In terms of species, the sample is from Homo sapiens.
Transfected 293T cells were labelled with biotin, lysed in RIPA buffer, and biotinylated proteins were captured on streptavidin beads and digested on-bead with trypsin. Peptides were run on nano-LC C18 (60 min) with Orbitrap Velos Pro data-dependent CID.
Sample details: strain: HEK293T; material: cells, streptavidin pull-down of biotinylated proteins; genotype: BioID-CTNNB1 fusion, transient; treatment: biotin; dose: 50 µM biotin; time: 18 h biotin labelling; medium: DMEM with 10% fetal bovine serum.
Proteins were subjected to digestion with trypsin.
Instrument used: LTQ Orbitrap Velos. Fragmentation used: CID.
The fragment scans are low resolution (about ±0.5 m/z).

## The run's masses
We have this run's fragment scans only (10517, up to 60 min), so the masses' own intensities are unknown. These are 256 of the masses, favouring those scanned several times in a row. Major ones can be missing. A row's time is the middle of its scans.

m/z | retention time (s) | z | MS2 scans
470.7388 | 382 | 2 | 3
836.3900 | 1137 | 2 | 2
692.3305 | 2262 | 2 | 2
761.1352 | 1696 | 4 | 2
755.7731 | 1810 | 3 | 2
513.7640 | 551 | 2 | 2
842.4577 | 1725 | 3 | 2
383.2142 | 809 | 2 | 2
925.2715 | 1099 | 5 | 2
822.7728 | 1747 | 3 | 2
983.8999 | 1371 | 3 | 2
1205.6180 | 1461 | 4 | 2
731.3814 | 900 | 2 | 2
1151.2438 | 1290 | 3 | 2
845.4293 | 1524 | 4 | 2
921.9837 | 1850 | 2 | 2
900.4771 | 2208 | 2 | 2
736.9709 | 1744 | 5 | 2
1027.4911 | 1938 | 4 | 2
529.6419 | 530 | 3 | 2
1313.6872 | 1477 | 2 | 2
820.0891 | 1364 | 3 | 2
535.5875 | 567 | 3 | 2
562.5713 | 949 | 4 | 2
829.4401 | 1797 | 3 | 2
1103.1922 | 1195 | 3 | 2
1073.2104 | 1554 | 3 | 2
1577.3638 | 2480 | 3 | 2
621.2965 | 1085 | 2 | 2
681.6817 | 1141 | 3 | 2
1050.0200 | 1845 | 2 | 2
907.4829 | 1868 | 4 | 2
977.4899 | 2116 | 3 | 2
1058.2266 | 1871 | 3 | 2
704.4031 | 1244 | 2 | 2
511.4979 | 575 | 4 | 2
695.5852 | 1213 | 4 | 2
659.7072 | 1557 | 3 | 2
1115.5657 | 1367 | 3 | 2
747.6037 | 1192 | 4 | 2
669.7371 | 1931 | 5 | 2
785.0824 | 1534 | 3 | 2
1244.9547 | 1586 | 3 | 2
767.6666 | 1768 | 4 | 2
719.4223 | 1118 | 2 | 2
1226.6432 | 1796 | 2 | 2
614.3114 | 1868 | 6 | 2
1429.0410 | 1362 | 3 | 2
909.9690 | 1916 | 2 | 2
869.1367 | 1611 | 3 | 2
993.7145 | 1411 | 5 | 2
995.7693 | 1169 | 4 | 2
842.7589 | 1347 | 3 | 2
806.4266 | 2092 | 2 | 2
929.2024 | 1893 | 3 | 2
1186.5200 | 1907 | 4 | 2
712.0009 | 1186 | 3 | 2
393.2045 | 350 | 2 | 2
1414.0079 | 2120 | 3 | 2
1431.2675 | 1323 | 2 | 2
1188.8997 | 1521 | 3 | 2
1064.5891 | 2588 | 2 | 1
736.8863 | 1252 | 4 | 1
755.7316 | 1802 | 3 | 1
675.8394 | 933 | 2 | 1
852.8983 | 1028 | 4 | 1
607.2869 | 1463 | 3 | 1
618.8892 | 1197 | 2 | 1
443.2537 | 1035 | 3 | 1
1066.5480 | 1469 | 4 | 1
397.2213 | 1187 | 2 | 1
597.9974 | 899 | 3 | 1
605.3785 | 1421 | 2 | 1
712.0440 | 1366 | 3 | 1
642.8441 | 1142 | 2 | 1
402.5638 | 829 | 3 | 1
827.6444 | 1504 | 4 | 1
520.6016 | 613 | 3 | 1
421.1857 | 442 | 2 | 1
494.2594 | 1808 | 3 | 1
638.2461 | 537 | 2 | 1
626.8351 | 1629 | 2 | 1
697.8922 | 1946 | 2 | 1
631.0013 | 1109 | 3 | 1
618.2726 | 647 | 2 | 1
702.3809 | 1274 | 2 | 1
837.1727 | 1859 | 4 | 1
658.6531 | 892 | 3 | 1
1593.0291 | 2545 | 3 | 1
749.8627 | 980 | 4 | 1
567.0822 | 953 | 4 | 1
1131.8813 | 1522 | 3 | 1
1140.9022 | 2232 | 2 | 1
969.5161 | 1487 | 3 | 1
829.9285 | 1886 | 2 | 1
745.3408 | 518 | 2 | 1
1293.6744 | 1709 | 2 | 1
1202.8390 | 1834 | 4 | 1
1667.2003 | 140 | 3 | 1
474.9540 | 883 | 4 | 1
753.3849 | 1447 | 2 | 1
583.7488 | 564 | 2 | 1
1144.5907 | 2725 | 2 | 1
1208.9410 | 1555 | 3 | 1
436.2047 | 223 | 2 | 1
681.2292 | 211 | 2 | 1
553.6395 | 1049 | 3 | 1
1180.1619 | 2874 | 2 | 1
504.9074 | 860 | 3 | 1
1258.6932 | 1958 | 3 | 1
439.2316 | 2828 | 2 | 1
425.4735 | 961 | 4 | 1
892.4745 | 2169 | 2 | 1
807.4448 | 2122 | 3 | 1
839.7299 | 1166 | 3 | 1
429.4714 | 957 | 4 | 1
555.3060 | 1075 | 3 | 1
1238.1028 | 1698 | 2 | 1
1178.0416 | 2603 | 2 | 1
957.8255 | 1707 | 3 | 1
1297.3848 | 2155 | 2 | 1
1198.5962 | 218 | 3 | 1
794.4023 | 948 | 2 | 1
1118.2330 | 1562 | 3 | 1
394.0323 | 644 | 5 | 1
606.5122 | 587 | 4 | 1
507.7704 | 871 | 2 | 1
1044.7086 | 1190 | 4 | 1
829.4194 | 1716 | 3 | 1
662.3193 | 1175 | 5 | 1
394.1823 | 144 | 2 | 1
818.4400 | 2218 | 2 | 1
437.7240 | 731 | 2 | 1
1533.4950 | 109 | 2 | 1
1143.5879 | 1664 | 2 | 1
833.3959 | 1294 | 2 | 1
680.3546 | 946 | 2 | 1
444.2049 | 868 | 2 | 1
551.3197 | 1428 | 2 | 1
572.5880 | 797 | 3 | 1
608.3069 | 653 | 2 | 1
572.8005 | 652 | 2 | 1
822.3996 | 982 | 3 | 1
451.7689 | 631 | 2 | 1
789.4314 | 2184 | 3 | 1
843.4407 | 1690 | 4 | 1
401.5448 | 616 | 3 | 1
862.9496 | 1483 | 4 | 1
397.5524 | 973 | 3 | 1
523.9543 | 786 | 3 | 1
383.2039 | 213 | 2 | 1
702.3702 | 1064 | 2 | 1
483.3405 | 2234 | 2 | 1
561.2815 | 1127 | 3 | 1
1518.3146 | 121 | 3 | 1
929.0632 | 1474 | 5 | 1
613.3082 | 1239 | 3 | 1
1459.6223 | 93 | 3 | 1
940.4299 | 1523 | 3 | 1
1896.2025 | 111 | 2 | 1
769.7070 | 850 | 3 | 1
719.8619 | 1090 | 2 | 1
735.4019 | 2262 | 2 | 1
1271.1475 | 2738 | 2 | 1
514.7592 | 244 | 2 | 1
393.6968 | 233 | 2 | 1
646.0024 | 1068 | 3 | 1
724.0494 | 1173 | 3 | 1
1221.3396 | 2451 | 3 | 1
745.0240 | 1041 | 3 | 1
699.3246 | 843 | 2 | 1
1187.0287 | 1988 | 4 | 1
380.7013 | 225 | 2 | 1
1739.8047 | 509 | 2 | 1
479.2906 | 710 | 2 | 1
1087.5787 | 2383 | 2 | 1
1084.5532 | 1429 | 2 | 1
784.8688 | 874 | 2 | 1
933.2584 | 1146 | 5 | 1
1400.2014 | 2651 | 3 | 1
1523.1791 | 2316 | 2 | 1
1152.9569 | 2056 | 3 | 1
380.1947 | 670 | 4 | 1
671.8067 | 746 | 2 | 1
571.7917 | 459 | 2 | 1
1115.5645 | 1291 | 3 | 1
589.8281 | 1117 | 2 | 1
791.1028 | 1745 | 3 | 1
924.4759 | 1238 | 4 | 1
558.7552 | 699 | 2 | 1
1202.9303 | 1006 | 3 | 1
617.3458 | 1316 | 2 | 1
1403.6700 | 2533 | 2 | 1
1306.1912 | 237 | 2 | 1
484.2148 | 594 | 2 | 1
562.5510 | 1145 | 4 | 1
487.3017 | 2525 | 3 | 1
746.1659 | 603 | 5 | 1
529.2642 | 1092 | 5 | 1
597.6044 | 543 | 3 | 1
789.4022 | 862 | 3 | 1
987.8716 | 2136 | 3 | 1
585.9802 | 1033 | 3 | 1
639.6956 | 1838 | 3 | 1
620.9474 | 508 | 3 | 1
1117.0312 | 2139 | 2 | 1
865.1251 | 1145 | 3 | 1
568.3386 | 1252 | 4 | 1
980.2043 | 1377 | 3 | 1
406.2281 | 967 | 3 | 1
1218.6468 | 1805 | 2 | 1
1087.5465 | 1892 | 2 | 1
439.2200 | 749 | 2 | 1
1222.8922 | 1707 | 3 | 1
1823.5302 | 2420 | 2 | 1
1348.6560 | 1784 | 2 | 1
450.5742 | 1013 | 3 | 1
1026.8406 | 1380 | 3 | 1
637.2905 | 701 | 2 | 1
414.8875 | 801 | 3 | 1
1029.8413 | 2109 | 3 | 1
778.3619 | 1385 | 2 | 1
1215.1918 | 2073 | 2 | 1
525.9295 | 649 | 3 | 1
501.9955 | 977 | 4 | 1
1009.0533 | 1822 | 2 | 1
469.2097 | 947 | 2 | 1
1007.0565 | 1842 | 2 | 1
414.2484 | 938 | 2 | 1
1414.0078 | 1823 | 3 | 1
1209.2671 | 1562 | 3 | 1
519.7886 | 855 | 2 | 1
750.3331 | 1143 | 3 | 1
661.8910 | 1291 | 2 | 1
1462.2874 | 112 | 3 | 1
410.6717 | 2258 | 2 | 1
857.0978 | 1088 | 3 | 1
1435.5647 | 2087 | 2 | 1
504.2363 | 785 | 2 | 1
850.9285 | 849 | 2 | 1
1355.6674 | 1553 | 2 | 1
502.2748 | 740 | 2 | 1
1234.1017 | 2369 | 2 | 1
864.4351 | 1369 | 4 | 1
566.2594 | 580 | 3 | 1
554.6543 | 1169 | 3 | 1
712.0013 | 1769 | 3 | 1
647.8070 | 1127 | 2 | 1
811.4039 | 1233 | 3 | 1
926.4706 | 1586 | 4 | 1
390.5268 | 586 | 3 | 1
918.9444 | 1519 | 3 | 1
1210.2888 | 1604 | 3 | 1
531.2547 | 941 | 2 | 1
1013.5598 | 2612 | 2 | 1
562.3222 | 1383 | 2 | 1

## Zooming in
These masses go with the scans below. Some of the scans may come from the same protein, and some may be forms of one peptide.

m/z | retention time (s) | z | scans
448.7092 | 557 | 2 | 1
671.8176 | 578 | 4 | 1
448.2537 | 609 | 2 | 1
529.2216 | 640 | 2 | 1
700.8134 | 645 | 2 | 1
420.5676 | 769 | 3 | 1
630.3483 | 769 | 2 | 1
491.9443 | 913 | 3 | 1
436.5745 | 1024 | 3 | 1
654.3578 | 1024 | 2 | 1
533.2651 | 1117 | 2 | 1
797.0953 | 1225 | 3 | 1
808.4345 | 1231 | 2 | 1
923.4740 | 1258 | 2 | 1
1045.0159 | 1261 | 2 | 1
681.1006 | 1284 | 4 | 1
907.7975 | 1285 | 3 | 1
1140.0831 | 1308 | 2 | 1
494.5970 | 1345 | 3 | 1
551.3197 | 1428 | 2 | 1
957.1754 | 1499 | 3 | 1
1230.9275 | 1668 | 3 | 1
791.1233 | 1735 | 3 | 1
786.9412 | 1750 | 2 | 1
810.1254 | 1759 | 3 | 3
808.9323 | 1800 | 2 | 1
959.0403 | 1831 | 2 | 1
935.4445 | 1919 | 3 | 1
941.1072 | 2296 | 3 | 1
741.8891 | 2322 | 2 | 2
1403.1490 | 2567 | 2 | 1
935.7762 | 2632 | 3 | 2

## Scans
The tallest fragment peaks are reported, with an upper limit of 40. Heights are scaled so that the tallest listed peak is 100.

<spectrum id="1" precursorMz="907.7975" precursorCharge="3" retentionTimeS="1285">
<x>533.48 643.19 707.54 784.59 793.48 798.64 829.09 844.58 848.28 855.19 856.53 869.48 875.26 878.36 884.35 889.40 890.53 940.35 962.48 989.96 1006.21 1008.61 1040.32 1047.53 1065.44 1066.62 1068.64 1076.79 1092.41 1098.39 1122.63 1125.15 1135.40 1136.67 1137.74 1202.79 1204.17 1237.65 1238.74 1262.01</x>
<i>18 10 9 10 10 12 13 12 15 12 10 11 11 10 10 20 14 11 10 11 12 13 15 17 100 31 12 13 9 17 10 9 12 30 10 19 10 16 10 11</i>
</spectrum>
Candidate sequences:
1. AQDKEAAEAIEAEGATAPLTELLHSR	fairly confident, 90%
Source protein: Catenin beta-1 (CTNNB1, P35222)
Assignments:
533.48: y9++
643.19: b6
707.54: b14++
793.48: b16++
829.09: b17++
848.28: y16++
855.19: y7
884.35: y25+++
940.35: y18++
1047.53: y9-H2O
1065.44: y9
1066.62: y9 M+1
1136.67: y10
1137.74: y10 M+1
1204.17: y23++
1237.65: y11
1238.74: y11 M+1
1262.01: y24++

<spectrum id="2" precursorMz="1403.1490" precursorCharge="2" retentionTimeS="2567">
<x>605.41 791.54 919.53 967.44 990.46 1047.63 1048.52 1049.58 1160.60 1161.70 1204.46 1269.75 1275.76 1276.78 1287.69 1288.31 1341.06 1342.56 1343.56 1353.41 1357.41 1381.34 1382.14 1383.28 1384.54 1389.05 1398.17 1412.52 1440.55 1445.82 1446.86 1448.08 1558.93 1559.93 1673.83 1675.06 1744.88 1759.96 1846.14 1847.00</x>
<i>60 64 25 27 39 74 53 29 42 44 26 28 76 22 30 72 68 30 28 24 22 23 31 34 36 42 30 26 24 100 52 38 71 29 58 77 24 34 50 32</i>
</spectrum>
Candidate sequences:
1. TEPMAWN(+0.98)ETADLGLDIGAQGEPLGYR	tentative, 40%
Source protein: Catenin beta-1 (CTNNB1, P35222), if the peptide is right
Assignments:
605.41: y5
791.54: y7
919.53: y8
990.46: y9
1047.63: y10
1048.52: y10 M+1
1160.60: y11
1275.76: y12
1276.78: y12 M+1
1288.31: y24++
1342.56: b12-H2O
1445.82: y14
1446.86: y14 M+1
1558.93: y15
1559.93: y15 M+1
1673.83: y16
1744.88: y17
1846.14: y18
1847.00: y18 M+1

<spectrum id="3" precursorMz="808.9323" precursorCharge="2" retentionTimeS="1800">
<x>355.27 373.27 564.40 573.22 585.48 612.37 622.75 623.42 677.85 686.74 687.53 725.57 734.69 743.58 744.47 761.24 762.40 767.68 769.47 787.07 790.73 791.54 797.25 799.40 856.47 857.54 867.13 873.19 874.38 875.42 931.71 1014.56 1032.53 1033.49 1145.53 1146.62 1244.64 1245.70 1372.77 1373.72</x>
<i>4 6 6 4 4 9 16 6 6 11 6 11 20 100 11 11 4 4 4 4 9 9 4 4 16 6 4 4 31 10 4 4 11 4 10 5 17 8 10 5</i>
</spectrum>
Candidate sequences:
1. QEGM(+15.99)EGLLGTLVQLL	confident, 99%
Source protein: Catenin beta-1 (CTNNB1, P35222)
Assignments:
355.27: y3-H2O
373.27: y3
573.22: b5-H2O
585.48: y5
686.74: y6
725.57: y7-H2O
743.58: y7
744.47: y7 M+1
761.24: b7
762.40: b7 M+1
856.47: y8 or b8-H2O
874.38: b8
875.42: b8 M+1
1014.56: b10-H2O
1032.53: b10
1033.49: b10 M+1
1145.53: b11
1146.62: b11 M+1
1244.64: b12
1245.70: b12 M+1
1372.77: b13
1373.72: b13 M+1

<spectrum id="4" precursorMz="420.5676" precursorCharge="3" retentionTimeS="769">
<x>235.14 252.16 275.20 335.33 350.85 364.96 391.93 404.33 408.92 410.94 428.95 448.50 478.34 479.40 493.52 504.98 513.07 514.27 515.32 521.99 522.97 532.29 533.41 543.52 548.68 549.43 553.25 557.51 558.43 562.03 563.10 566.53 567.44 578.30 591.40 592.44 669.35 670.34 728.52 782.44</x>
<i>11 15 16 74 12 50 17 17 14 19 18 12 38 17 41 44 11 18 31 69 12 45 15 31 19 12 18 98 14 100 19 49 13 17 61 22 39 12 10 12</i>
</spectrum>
Candidate sequences:
1. HNLLLHQEGAK	confident, 99%
Source protein: Catenin beta-1 (CTNNB1, P35222)
Assignments:
235.14: b2-NH3
252.16: b2
275.20: y3
335.33: y6++
364.96: b6++
391.93: y7++
404.33: y4
428.95: b7++
448.50: y8++
478.34: b4
493.52: b8++
504.98: y9++
514.27: y5-H2O
521.99: b9++
532.29: y5
533.41: y5 M+1
557.51: b10++
562.03: y10++
591.40: b5
592.44: b5 M+1
669.35: y6
670.34: y6 M+1
728.52: b6
782.44: y7

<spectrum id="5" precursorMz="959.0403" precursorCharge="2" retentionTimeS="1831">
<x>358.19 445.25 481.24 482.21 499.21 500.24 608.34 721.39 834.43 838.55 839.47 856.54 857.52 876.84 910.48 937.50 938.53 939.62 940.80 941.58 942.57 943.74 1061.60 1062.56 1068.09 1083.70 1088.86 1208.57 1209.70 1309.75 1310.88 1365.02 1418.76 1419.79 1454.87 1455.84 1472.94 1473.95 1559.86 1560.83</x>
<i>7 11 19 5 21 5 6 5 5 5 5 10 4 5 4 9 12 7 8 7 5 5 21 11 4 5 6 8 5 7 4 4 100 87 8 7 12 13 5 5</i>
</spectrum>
Candidate sequences:
1. GLNTIPLFVQLLYSPIE	confident, 99%
Source protein: Catenin beta-1 (CTNNB1, P35222)
Assignments:
445.25: y4
481.24: b5-H2O
499.21: b5
500.24: b5 M+1
608.34: y5
721.39: y6
834.43: y7
838.55: b8-H2O
839.47: b8-NH3
856.54: b8
857.52: b8 M+1
937.50: b9-H2O
938.53: b9-NH3
939.62: b9-NH3 M+1
1061.60: y9
1062.56: y9 M+1
1083.70: b10
1208.57: y10
1209.70: y10 M+1
1309.75: b12
1310.88: b12 M+1
1418.76: y12
1419.79: y12 M+1
1454.87: b13-H2O
1472.94: b13
1473.95: b13 M+1
1559.86: b14
1560.83: b14 M+1

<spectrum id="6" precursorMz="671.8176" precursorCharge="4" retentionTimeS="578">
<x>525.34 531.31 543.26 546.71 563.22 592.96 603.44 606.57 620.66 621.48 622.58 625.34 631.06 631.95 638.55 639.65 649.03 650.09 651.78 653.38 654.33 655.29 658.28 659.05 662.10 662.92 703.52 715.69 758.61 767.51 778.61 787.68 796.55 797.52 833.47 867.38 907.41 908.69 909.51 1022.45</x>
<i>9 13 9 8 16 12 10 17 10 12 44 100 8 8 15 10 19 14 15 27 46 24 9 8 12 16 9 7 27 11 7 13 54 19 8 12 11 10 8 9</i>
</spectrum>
Candidate sequences:
1. ADSHKEQAPKPSEQKDSEQGSGQSK as its M+1 isotope	tentative, 50%
2. ADSHKEQ(+0.98)APKPSEQKDSEQGSGQSK	doubtful, 20%
3. ADSHKEQAPKPSEQ(+0.98)KDSEQGSGQSK	doubtful, 10%
Source protein: Protein PRRC2B (PRRC2B, Q5JSZ5), if the peptide is right
Assignments, assuming the first:
563.22: y6
606.57: y17+++
703.52: b13++
715.69: y20+++
758.61: y21+++ or b14-H2O++
767.51: b14++
796.55: y15++
867.38: b8
907.41: y9
1022.45: y10

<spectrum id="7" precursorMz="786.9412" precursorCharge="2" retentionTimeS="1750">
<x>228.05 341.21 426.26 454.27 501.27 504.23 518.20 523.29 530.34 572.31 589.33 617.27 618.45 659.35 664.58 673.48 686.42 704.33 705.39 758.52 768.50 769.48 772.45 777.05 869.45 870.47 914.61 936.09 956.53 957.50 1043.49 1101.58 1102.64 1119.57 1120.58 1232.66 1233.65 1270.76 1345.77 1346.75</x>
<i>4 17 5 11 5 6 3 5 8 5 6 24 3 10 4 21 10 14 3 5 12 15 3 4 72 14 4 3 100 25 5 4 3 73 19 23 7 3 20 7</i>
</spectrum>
Candidate sequences:
1. VQLLYSPIENIQR	confident, 99%
Source protein: Catenin beta-1 (CTNNB1, P35222)
Assignments:
228.05: b2
341.21: b3
426.26: a4
454.27: b4
530.34: y4
589.33: a5
617.27: b5
618.45: b5 M+1
659.35: y5
673.48: y11++
686.42: b6-H2O
704.33: b6
705.39: b6 M+1
772.45: y6
869.45: y7
870.47: y7 M+1
914.61: b8
956.53: y8
957.50: y8 M+1
1043.49: b9
1101.58: y9-H2O
1119.57: y9
1120.58: y9 M+1
1232.66: y10
1233.65: y10 M+1
1270.76: b11
1345.77: y11
1346.75: y11 M+1

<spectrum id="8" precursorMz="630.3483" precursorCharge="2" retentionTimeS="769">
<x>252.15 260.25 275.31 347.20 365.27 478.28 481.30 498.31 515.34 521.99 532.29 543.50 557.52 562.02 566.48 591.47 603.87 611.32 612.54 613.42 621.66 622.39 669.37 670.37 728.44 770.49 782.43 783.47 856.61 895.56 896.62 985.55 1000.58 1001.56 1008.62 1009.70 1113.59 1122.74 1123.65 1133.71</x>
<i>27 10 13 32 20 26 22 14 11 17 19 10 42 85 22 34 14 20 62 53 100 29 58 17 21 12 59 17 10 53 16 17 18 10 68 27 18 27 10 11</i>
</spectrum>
Same neutral mass as scan 4, in a different charge state and at about the same time. The peaks in common include that scan's b6, b9++, b10++, y3, y5, y6, y7 and y10++.
Candidate sequences:
1. HNLLLHQEGAK	confident, 99%
Source protein: Catenin beta-1 (CTNNB1, P35222)
Assignments:
252.15: b2
275.31: y3
347.20: b3-H2O
365.27: b3
478.28: b4
515.34: y5-NH3
521.99: b9++
532.29: y5
557.52: b10++
562.02: y10++
591.47: b5
621.66: precursor-H2O++
669.37: y6
670.37: y6 M+1
728.44: b6
782.43: y7
783.47: y7 M+1
856.61: b7
895.56: y8
896.62: y8 M+1
985.55: b8
1008.62: y9
1009.70: y9 M+1
1113.59: b10
1122.74: y10
1123.65: y10 M+1

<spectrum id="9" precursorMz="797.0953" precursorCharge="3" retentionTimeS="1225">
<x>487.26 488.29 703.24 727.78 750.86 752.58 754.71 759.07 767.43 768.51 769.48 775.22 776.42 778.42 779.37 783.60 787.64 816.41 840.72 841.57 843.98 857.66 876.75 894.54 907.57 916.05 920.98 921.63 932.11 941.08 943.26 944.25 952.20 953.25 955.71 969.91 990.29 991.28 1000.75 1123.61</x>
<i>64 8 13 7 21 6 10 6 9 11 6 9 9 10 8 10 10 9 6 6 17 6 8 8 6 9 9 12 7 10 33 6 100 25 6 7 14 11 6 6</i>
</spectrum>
Candidate sequences:
1. KPAIVEAGGMQALGLHLTDPSQR	confident, 99%
Source protein: Catenin beta-1 (CTNNB1, P35222)
Assignments:
487.26: y4
488.29: y4 M+1
703.24: y6
754.71: y22+++
778.42: b16-H2O++
787.64: b16++
816.41: y7
843.98: b17++
876.75: y17++
894.54: b18++
932.11: y18-H2O++
941.08: y18++
943.26: b19-H2O++
952.20: b19++
990.29: y19++
1000.75: b20++
1123.61: y10

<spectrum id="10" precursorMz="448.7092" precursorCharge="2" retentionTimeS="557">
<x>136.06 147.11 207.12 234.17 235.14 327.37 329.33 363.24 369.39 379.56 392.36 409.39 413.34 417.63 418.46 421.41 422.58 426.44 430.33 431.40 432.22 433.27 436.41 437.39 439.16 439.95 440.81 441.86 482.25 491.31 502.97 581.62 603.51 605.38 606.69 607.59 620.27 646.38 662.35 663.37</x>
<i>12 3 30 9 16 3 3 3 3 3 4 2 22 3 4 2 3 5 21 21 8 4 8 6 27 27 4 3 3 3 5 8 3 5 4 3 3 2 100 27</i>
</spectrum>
Candidate sequences:
1. AYGNQESK	confident, 99%
Source protein: Catenin beta-1 (CTNNB1, P35222) (or a close relative)
Assignments:
136.06: imm. Y
147.11: y1
207.12: a2
234.17: y2
235.14: b2
363.24: y3
413.34: y7++
439.95: precursor-H2O++
491.31: y4
605.38: y5
662.35: y6

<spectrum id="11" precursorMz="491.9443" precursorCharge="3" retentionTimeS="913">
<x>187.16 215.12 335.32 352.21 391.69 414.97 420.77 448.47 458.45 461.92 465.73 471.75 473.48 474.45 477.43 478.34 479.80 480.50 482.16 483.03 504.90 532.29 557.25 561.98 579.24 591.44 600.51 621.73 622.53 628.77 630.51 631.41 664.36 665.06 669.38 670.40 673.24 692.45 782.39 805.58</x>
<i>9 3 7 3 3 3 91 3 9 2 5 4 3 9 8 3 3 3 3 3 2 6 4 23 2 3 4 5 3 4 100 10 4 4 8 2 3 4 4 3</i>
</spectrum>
Relative to scan 8, the neutral mass is about 214.13 Da heavier. Recurring here: scan 8's y5, y6, y7 and y10++. Moved by the same mass, divided by the ion's charge: that scan's b4 to 692.45 (b6 here), b5 to 805.58 (b7 here), b10++ to 664.36 (b12++ here).
Candidate sequences:
1. TLHNLLLHQEGAK	confident, 99%
Source protein: Catenin beta-1 (CTNNB1, P35222)
Assignments:
187.16: a2
215.12: b2
335.32: y6++
352.21: b3
391.69: y7++
420.77: y11+++
448.47: y8++
458.45: y12+++
471.75: b8++
504.90: y9++
532.29: y5
561.98: y10++
600.51: b10++
630.51: y11++
664.36: b12++
669.38: y6
670.40: y6 M+1
692.45: b6
782.39: y7
805.58: b7

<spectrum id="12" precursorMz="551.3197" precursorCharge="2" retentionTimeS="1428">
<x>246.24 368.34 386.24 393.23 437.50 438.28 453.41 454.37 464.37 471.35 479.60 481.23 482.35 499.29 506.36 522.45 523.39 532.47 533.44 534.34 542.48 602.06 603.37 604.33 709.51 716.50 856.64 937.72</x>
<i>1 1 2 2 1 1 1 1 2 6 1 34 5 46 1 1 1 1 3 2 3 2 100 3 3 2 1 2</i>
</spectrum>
Relative to scan 5, the neutral mass is about 815.44 Da lighter. Recurring here: that scan's b5. Moved by the same mass: that scan's y9 to 246.24 (y2 here), y10 to 393.23 (y3 here), y12 to 603.37 (y5 here).
Candidate sequences:
1. GLNTIPLFVQ	confident, 99%
Source protein: Catenin beta-1 (CTNNB1, P35222)
Assignments:
246.24: y2
386.24: b4
393.23: y3
471.35: a5
499.29: b5
506.36: y4
542.48: precursor-H2O++
603.37: y5
604.33: y5 M+1
709.51: b7

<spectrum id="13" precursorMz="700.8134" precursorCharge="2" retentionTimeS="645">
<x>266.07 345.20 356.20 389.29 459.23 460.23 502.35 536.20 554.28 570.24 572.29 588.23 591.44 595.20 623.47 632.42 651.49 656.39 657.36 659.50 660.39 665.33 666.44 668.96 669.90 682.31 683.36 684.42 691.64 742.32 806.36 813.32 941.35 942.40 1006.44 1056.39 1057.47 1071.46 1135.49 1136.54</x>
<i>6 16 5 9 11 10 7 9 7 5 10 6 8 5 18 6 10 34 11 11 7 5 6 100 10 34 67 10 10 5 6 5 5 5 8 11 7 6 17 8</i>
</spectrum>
Candidate sequences:
1. HQEAEM(+15.99)AQN(+0.98)AVR	fairly confident, 85%
2. HQEAEM(+15.99)AQ(+0.98)NAVR	doubtful, 10%
Source protein: Catenin beta-1 (CTNNB1, P35222)
Assignments, assuming the first:
266.07: b2
345.20: y3
459.23: y8-H2O++
460.23: y4
570.24: y5-H2O
588.23: y5
595.20: b5
623.47: y11-H2O++
632.42: y11++
659.50: y6
691.64: precursor-H2O++
742.32: b6
806.36: y7
813.32: b7
941.35: b8
1006.44: y9
1056.39: b9
1057.47: b9 M+1
1135.49: y10
1136.54: y10 M+1

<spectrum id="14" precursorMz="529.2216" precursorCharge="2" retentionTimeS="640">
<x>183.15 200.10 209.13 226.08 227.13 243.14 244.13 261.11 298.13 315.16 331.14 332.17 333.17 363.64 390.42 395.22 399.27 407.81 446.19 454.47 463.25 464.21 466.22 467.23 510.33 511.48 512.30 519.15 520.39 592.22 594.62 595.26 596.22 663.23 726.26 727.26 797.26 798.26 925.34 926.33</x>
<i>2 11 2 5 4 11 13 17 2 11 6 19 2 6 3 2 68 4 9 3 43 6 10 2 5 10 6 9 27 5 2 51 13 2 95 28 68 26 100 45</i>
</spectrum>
Against scan 13, this peptide measures about 343.18 Da lighter. Shared peaks include scan 13's b5. Shifted by that mass: scan 13's y7 to 463.25 (y4 here), y9 to 663.23 (y6 here).
Candidate sequences:
1. HQEAEMAQN	confident, 99%
Source protein: Catenin beta-1 (CTNNB1, P35222)
Assignments:
243.14: y2-H2O
244.13: y2-NH3
261.11: y2
315.16: y3-NH3
332.17: y3
363.64: b6++
395.22: b3
399.27: b7++
446.19: y4-NH3
463.25: y4
464.21: y4 M+1
466.22: b4
467.23: b4 M+1
520.39: precursor-H2O++
592.22: y5
595.26: b5
596.22: b5 M+1
663.23: y6
726.26: b6
727.26: b6 M+1
797.26: b7
798.26: b7 M+1
925.34: b8
926.33: b8 M+1

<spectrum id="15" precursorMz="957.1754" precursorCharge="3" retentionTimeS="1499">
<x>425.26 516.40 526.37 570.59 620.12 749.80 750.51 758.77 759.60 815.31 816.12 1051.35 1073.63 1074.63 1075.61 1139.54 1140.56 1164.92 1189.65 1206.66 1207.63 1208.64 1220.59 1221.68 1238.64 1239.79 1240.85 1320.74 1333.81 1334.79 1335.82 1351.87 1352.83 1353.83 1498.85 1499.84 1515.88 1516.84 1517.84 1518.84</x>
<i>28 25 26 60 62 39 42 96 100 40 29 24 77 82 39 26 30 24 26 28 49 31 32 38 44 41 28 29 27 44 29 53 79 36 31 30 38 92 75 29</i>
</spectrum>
Candidate sequences:
1. QPAFPASYIPPSPPT(+79.97)PPVPVPPPTLPK	doubtful, 25%
2. QPAFPASYIPPS(+79.97)PPTPPVPVPPPTLPK	doubtful, 20%
3. QPAFPASY(+79.97)IPPSPPTPPVPVPPPTLPK	doubtful, 10%
Source protein: Ras-associated and pleckstrin homology domains-containing protein 1 (RAPH1, Q70E73), if the peptide is right
Assignments, assuming the first:
425.26: y8++
620.12: y12++
758.77: y14++ or y15-H3PO4++
1164.92: y23-H3PO4++ or y22++
1206.66: b23++
1238.64: y12 or b12-H2O
1516.84: y14
1517.84: y14 M+1

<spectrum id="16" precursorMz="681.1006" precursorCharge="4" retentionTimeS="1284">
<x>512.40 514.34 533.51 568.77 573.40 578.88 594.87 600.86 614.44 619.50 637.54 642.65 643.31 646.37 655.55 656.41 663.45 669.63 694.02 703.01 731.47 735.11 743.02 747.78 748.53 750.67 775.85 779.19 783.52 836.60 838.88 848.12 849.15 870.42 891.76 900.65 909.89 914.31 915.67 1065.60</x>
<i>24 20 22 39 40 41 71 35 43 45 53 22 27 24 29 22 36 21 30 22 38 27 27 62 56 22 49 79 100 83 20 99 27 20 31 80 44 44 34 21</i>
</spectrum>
Same neutral mass as scan 1, at another charge and at about the same time. The peaks in common include scan 1's b6, y9, y9++ and y16++.
Candidate sequences:
1. AQDKEAAEAIEAEGATAPLTELLHSR	fairly confident, 90%
Source protein: Catenin beta-1 (CTNNB1, P35222)
Assignments:
512.40: y4
514.34: b10++
533.51: y9++
578.88: b11++
614.44: b12++
619.50: y11++
643.31: b6
694.02: y20+++
743.02: b15++
747.78: y14++
783.52: y15++
848.12: y16++
914.31: b9
1065.60: y9

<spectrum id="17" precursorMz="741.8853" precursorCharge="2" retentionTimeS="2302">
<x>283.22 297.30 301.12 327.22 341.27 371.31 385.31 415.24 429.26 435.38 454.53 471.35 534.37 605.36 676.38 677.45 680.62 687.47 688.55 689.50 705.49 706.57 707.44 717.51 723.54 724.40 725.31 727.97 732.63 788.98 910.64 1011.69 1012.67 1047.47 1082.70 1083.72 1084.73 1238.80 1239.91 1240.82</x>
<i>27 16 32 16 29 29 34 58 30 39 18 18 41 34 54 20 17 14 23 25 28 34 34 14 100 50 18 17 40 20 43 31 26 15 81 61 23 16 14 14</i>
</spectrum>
Candidate sequences: not identified

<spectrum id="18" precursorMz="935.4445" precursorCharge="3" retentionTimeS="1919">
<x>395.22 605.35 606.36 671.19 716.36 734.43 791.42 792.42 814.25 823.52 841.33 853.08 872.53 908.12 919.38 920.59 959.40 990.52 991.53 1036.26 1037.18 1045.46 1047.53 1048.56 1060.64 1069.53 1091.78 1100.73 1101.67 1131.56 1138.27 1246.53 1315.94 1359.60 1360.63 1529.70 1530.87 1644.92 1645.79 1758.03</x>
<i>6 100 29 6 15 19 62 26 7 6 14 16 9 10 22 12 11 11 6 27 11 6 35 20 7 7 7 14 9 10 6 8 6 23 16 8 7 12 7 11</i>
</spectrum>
Candidate sequences:
1. TEPMAWNETADLGLDIGAQGEPLGYR	confident, 99%
Source protein: Catenin beta-1 (CTNNB1, P35222)
Assignments:
395.22: y3
605.35: y5
606.36: y5 M+1
716.36: b6
734.43: y6
791.42: y7
792.42: y7 M+1
908.12: b17++
919.38: y8
959.40: b8
990.52: y9
991.53: y9 M+1
1036.26: b20++ or y20-H2O++
1045.46: y20++
1047.53: y10
1048.56: y10 M+1
1060.64: b9
1091.78: b21-H2O++
1100.73: b21++
1131.56: b10
1138.27: y21++
1246.53: b11
1315.94: b25++
1359.60: b12
1360.63: b12 M+1
1529.70: b14
1530.87: b14 M+1

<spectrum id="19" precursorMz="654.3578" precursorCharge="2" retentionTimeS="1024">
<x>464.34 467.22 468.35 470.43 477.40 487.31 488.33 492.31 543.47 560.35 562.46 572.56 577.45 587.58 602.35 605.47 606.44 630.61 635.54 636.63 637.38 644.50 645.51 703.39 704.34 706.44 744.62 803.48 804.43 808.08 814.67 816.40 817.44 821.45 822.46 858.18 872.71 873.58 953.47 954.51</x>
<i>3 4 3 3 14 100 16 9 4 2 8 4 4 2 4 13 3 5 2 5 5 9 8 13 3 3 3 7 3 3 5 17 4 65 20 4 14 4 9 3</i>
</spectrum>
Relative to scan 9, this peptide measures about 1081.56 Da lighter. Recurring here: that scan's y4, y6 and y7.
Candidate sequences:
1. ALGLHLTDPSQR	confident, 99%
Source protein: Catenin beta-1 (CTNNB1, P35222)
Assignments:
464.34: a5
477.40: y8++
487.31: y4
488.33: y4 M+1
492.31: b5
562.46: y10++
577.45: a6
602.35: y5
605.47: b6
606.44: b6 M+1
703.39: y6
704.34: y6 M+1
706.44: b7
803.48: b8-H2O
804.43: b8-H2O M+1
816.40: y7
817.44: y7 M+1
821.45: b8
822.46: b8 M+1
953.47: y8
954.51: y8 M+1

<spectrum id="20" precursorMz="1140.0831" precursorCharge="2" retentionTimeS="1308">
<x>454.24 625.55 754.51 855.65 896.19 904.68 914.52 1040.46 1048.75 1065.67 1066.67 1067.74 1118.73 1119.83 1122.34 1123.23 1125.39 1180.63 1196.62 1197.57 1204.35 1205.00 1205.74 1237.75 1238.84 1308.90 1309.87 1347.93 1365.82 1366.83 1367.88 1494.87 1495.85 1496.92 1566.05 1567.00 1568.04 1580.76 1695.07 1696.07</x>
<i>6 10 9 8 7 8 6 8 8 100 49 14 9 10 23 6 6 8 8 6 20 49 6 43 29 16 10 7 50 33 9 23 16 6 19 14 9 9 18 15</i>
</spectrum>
Relative to scan 1, this peptide measures about 442.22 Da lighter. The peaks in common include scan 1's y7, y9 and y11. Moved by the same mass, divided by the ion's charge: scan 1's y24++ to 1040.46 (y20++ here).
Candidate sequences:
1. EAAEAIEAEGATAPLTELLHSR	confident, 99%
Source protein: Catenin beta-1 (CTNNB1, P35222)
Assignments:
454.24: b5-H2O
625.55: y5
754.51: y6
855.65: y7
904.68: y17++
914.52: b9
1040.46: y20++
1048.75: y9-NH3
1065.67: y9
1066.67: y9 M+1
1118.73: y10-H2O
1196.62: b13-H2O
1197.57: b13-H2O M+1
1237.75: y11
1238.84: y11 M+1
1308.90: y12
1309.87: y12 M+1
1347.93: y13-H2O
1365.82: y13
1366.83: y13 M+1
1494.87: y14
1495.85: y14 M+1
1566.05: y15
1567.00: y15 M+1
1695.07: y16
1696.07: y16 M+1

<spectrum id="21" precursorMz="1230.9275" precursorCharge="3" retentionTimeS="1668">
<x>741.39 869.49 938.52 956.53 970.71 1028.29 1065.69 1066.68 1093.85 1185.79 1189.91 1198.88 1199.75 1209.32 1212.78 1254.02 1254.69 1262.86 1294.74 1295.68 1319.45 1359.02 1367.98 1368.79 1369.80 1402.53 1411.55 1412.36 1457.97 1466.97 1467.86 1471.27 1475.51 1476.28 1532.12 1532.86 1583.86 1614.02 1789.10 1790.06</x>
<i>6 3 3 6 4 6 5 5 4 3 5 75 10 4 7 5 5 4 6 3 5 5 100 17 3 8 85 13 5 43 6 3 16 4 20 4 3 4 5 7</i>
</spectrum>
Candidate sequences:
1. GYEDYLQSPLQPLMDN(+0.98)LESQTYEVFEKDPIK	tentative, 45%
2. GYEDYLQSPLQPLMDNLESQTYEVFEKDPIK as its M+1 isotope	doubtful, 25%
3. GYEDYLQSPLQ(+0.98)PLMDNLESQTYEVFEKDPIK	doubtful, 10%
Source protein: Protein arginine N-methyltransferase 5 (PRMT5, O14744), if the peptide is right
Assignments, assuming the first:
741.39: b6
869.49: b7
938.52: b8-H2O
956.53: b8
1198.88: y20++
1212.78: b21++
1294.74: b11
1295.68: b11 M+1
1367.98: y23++
1411.55: y24++
1466.97: y25-H2O++
1475.51: y25++
1532.12: y26++
1583.86: y13
1614.02: y27++

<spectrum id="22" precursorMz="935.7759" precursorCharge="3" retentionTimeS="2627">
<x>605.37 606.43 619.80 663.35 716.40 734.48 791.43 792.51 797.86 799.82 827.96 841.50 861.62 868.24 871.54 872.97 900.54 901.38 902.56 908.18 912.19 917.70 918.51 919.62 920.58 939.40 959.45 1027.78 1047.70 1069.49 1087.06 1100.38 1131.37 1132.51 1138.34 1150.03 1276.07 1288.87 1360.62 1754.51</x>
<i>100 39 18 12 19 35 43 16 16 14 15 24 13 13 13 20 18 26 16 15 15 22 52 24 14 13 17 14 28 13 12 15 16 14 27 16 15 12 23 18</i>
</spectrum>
Candidate sequences:
1. TEPMAWN(+0.98)ETADLGLDIGAQGEPLGYR	doubtful, 35%
Source protein: Catenin beta-1 (CTNNB1, P35222), if the peptide is right
Assignments:
605.37: y5
606.43: y5 M+1
716.40: b6
734.48: y6
791.43: y7
792.51: y7 M+1
872.97: y17++
1027.78: b20-H2O++
1047.70: y10
1360.62: b12

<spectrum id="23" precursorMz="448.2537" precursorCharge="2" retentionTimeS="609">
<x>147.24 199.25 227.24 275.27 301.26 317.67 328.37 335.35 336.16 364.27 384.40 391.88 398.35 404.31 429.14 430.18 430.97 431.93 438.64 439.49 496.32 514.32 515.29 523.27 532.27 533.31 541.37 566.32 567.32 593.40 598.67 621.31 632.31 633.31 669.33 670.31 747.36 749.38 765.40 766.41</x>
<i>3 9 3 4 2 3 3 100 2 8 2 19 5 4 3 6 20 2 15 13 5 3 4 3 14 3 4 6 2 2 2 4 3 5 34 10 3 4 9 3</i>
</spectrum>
Compared with scan 4, this peptide measures about 364.19 Da lighter. Shared peaks include that scan's y3, y4, y5, y6, y6++ and y7++. Shifted by that mass: scan 4's b5 to 227.24 (b2 here), b6 to 364.27 (b3 here).
Candidate sequences:
1. LLHQEGAK	confident, 99%
Source protein: Catenin beta-1 (CTNNB1, P35222)
Assignments:
147.24: y1
199.25: a2
227.24: b2
275.27: y3
335.35: y6++
364.27: b3
391.88: y7++
404.31: y4
514.32: y5-H2O
515.29: y5-NH3
532.27: y5
533.31: y5 M+1
593.40: a5
621.31: b5
669.33: y6
670.31: y6 M+1
749.38: b7
765.40: y7-NH3
766.41: y7-NH3 M+1

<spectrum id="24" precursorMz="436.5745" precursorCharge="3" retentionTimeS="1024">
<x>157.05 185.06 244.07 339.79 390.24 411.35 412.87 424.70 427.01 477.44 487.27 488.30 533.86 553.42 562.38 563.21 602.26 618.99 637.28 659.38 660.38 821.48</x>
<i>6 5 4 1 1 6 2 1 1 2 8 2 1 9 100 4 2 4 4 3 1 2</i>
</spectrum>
The same neutral mass as scan 19, at another charge and at about the same time. Shared peaks include that scan's b8, y4, y5 and y10++.
Candidate sequences:
1. ALGLHLTDPSQR	confident, 99%
Source protein: Catenin beta-1 (CTNNB1, P35222)
Assignments:
185.06: b2
244.07: y4++
390.24: y3
411.35: b8++
412.87: y11+++
487.27: y4
488.30: y4 M+1
553.42: y10-H2O++
562.38: y10++
602.26: y5
618.99: y11++
821.48: b8

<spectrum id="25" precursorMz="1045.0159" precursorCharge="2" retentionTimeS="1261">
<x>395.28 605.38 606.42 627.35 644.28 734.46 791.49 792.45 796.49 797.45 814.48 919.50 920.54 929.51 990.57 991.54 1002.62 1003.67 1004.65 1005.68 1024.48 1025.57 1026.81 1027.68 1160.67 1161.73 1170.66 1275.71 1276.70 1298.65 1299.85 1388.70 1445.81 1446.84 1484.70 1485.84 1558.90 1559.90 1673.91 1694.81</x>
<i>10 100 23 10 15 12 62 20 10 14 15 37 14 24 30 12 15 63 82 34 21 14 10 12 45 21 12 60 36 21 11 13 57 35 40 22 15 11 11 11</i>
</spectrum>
Relative to scan 18, this peptide measures about 715.29 Da lighter. Recurring here: scan 18's y3, y5, y6, y7, y8 and y9. Shifted by that mass: scan 18's b12 to 644.28 (b6 here), b14 to 814.48 (b8 here).
Candidate sequences:
1. NETADLGLDIGAQGEPLGYR	confident, 99%
Source protein: Catenin beta-1 (CTNNB1, P35222)
Assignments:
395.28: y3
605.38: y5
606.42: y5 M+1
627.35: b6-NH3
644.28: b6
734.46: y6
791.49: y7
792.45: y7 M+1
796.49: b8-H2O
797.45: b8-NH3
814.48: b8
919.50: y8
920.54: y8 M+1
929.51: b9
990.57: y9
991.54: y9 M+1
1024.48: b10-H2O
1160.67: y11
1161.73: y11 M+1
1170.66: b12
1275.71: y12
1276.70: y12 M+1
1298.65: b13
1388.70: y13
1445.81: y14
1446.84: y14 M+1
1484.70: b15
1485.84: b15 M+1
1558.90: y15
1559.90: y15 M+1
1673.91: y16
1694.81: b17

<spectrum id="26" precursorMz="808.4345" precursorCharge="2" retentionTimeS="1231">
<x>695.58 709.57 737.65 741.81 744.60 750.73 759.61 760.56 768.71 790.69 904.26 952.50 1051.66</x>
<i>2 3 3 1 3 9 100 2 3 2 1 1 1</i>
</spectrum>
Candidate sequences:
1. KRLS(+79.97)VELTSSLFR	leaning, 70%
Source protein: Catenin beta-1 (CTNNB1, P35222), if the peptide is right
Assignments:
744.60: y12++
759.61: precursor-H3PO4++

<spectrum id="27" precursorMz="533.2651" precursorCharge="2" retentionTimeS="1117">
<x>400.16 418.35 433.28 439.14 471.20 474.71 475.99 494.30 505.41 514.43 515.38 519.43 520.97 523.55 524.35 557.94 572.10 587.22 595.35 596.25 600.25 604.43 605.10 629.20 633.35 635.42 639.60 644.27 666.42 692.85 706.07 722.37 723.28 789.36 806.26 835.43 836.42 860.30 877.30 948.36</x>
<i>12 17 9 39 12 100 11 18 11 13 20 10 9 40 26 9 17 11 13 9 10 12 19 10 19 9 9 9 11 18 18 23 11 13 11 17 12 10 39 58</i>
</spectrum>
Candidate sequences:
1. NEGVATYAAAV	confident, 99%
Source protein: Catenin beta-1 (CTNNB1, P35222)
Assignments:
400.16: b4
471.20: b5
494.30: y5
572.10: b6
595.35: y6
666.42: y7
789.36: b8-NH3
806.26: b8
860.30: b9-NH3
877.30: b9
948.36: b10

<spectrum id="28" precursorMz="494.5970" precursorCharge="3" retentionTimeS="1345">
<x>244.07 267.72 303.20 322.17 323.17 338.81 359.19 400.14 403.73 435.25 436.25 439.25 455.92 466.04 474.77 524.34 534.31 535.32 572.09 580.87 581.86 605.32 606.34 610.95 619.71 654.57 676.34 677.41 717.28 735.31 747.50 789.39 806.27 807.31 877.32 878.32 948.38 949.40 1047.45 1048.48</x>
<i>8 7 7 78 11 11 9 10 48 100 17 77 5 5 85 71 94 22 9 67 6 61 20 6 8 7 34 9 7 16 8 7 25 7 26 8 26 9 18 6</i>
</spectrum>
Against scan 27, the neutral mass is about 416.25 Da heavier. The peaks in common include that scan's b4, b8, b9 and b10.
Candidate sequences:
1. NEGVATYAAAVLFR	confident, 99%
Source protein: Catenin beta-1 (CTNNB1, P35222)
Assignments:
244.07: b2
267.72: y4++
303.20: y5++
322.17: y2
338.81: y6++
359.19: b7-H2O++
400.14: b4
403.73: b8++
435.25: y3
436.25: y3 M+1
439.25: b9++
455.92: y8++
474.77: b10++
524.34: b11++
534.31: y4
535.32: y4 M+1
572.09: b6 or b12-H2O++
580.87: b12++
605.32: y5
606.34: y5 M+1
610.95: y12-H2O++
619.71: y12++
654.57: b13++
676.34: y6
677.41: y6 M+1
717.28: b7-H2O
735.31: b7
747.50: y7
806.27: b8
807.31: b8 M+1
877.32: b9
878.32: b9 M+1
948.38: b10
949.40: b10 M+1
1047.45: b11
1048.48: b11 M+1

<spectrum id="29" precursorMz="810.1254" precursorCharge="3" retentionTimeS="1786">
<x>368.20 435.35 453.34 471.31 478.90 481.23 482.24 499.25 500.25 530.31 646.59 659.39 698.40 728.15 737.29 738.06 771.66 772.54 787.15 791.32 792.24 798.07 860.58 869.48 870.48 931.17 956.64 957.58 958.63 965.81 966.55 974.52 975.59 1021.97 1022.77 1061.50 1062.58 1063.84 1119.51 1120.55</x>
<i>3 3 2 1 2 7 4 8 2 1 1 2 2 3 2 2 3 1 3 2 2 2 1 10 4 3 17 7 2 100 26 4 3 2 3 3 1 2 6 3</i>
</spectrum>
Against scan 5, the neutral mass is about 511.29 Da heavier. Shared peaks include that scan's b5. Shifted by that mass: scan 5's y4 to 956.64 (y8 here), y5 to 1119.51 (y9 here).
Candidate sequences:
1. GLNTIPLFVQLLYSPIENIQR	confident, 99%
Source protein: Catenin beta-1 (CTNNB1, P35222)
Assignments:
368.20: b4-H2O
435.35: y7++
481.23: b5-H2O
499.25: b5
500.25: b5 M+1
771.66: b14-H2O++
787.15: y13++
869.48: y7
870.48: y7 M+1
956.64: y8
957.58: y8 M+1
965.81: y16++
1021.97: y17++
1119.51: y9
1120.55: y9 M+1

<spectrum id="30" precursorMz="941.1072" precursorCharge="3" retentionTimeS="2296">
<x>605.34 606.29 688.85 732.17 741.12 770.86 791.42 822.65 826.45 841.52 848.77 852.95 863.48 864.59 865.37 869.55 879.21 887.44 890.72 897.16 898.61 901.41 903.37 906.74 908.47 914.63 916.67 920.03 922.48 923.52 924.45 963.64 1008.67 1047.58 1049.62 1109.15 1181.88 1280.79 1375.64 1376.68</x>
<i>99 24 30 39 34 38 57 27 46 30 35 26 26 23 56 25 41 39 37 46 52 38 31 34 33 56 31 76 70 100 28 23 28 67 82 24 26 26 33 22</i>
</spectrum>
Candidate sequences:
1. TEPM(+15.99)AWN(+0.98)ETADLGLDIGAQGEPLGYR	tentative, 40%
2. TEPM(+15.99)AWNETADLGLDIGAQGEPLGYR as its M+1 isotope	doubtful, 5%
Source protein: Catenin beta-1 (CTNNB1, P35222), if the peptide is right
Assignments, assuming the first:
605.34: y5
606.29: y5 M+1
732.17: b6
791.42: y7
822.65: b15-H2O++
916.67: b17++
923.52: y18++
1047.58: y10
1109.15: b21++

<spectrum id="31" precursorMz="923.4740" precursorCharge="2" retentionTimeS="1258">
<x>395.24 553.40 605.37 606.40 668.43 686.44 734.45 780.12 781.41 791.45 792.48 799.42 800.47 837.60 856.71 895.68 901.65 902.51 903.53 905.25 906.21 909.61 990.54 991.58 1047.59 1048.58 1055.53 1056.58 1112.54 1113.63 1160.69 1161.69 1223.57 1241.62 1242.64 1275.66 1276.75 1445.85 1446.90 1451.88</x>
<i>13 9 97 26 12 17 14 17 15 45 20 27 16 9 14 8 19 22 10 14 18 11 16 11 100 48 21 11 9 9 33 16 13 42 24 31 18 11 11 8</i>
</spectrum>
Relative to scan 25, this peptide measures about 243.08 Da lighter. The peaks in common include scan 25's y3, y5, y6, y7, y9, y11, y12 and y14. Moved by the same mass: that scan's b9 to 686.44 (b7 here), b13 to 1055.53 (b11 here), b15 to 1241.62 (b13 here), b17 to 1451.88 (b15 here).
Candidate sequences:
1. TADLGLDIGAQGEPLGYR	confident, 99%
Source protein: Catenin beta-1 (CTNNB1, P35222)
Assignments:
395.24: y3
553.40: b6-H2O
605.37: y5
606.40: y5 M+1
668.43: b7-H2O
686.44: b7
734.45: y6
780.12: y15++
781.41: b8-H2O
791.45: y7
792.48: y7 M+1
799.42: b8
800.47: b8 M+1
837.60: y16++
902.51: y8-NH3
903.53: y8-NH3 M+1
990.54: y9
991.58: y9 M+1
1047.59: y10
1048.58: y10 M+1
1055.53: b11
1056.58: b11 M+1
1112.54: b12
1160.69: y11
1161.69: y11 M+1
1223.57: b13-H2O
1241.62: b13
1242.64: b13 M+1
1275.66: y12
1276.75: y12 M+1
1445.85: y14
1446.90: y14 M+1
1451.88: b15

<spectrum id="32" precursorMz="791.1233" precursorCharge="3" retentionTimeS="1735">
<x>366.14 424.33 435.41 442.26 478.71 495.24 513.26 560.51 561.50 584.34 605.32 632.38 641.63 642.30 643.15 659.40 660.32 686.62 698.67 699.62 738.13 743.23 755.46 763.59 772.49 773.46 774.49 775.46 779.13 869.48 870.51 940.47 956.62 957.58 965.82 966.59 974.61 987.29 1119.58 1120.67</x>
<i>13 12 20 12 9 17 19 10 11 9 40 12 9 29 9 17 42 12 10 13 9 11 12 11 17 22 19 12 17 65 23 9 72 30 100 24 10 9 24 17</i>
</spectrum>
Compared with scan 29, the neutral mass is about 57.01 Da lighter. Shared peaks include scan 29's y7, y7++, y8, y9 and y16++. Shifted by that mass: that scan's b5 to 442.26 (b4 here).
Candidate sequences:
1. LNTIPLFVQLLYSPIENIQR	fairly confident, 90%
Source protein: Catenin beta-1 (CTNNB1, P35222)
Assignments:
424.33: b4-H2O
435.41: y7++
442.26: b4
513.26: y4-NH3
560.51: y9++
561.50: b10-H2O++
642.30: y5-NH3
643.15: y5-NH3 M+1
659.40: y5
699.62: b12-H2O++
755.46: y6-NH3
772.49: y6
869.48: y7
870.51: y7 M+1
956.62: y8
957.58: y8 M+1
965.82: y16++
1119.58: y9
1120.67: y9 M+1

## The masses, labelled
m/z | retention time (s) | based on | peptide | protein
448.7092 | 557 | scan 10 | AYGNQESK | CTNNB1 (or a close relative)
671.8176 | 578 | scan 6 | ADSHKEQAPKPSEQKDSEQGSGQSK as its M+1 isotope (only a guess) | PRRC2B, if the peptide is right
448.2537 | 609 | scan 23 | LLHQEGAK | CTNNB1
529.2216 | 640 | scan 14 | HQEAEMAQN | CTNNB1
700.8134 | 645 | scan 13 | HQEAEM(+15.99)AQN(+0.98)AVR (site uncertain) | CTNNB1
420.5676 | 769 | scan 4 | HNLLLHQEGAK | CTNNB1
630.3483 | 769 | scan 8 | HNLLLHQEGAK | CTNNB1
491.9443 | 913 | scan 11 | TLHNLLLHQEGAK | CTNNB1
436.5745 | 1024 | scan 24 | ALGLHLTDPSQR | CTNNB1
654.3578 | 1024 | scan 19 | ALGLHLTDPSQR | CTNNB1
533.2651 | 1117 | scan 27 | NEGVATYAAAV | CTNNB1
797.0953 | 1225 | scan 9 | KPAIVEAGGMQALGLHLTDPSQR | CTNNB1
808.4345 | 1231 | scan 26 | KRLS(+79.97)VELTSSLFR (uncertain) | CTNNB1, if the peptide is right
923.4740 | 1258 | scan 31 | TADLGLDIGAQGEPLGYR | CTNNB1
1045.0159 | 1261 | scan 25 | NETADLGLDIGAQGEPLGYR | CTNNB1
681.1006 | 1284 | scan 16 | AQDKEAAEAIEAEGATAPLTELLHSR | CTNNB1
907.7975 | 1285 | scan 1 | AQDKEAAEAIEAEGATAPLTELLHSR | CTNNB1
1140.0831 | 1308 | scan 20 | EAAEAIEAEGATAPLTELLHSR | CTNNB1
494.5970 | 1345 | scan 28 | NEGVATYAAAVLFR | CTNNB1
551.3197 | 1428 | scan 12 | GLNTIPLFVQ | CTNNB1
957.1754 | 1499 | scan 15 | QPAFPASYIPPSPPT(+79.97)PPVPVPPPTLPK (only a guess) | RAPH1, if the peptide is right
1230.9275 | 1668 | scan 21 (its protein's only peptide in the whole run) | GYEDYLQSPLQPLMDN(+0.98)LESQTYEVFEKDPIK (only a guess) | PRMT5, if the peptide is right (rests on one peptide)
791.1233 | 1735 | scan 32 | LNTIPLFVQLLYSPIENIQR | CTNNB1
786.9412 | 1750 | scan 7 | VQLLYSPIENIQR | CTNNB1
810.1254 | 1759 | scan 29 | GLNTIPLFVQLLYSPIENIQR | CTNNB1
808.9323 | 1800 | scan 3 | QEGM(+15.99)EGLLGTLVQLL | CTNNB1
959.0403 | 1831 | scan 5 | GLNTIPLFVQLLYSPIE | CTNNB1
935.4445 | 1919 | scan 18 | TEPMAWNETADLGLDIGAQGEPLGYR | CTNNB1
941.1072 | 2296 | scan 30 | TEPM(+15.99)AWN(+0.98)ETADLGLDIGAQGEPLGYR (only a guess) | CTNNB1, if the peptide is right
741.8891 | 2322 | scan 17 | unassigned | -
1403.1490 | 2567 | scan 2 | TEPMAWN(+0.98)ETADLGLDIGAQGEPLGYR (only a guess) | CTNNB1, if the peptide is right
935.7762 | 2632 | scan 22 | TEPMAWN(+0.98)ETADLGLDIGAQGEPLGYR (only a guess) | CTNNB1, if the peptide is right

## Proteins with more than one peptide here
- Scans 1, 3, 4, 5, 7, 8, 9, 10, 11, 12, 13, 14, 16, 18, 19, 20, 23, 24, 25, 27, 28, 29, 31 and 32: 21 peptides of Catenin beta-1 (CTNNB1, P35222). These scans cover residues 258-270, 305-312, 354-376, 395-409, 475-486, 592-612, 622-661 and 685-710 of its 781 residues. 1 of the peptides could also come from a close relative. Scans 2, 22, 26 and 30 may belong here too.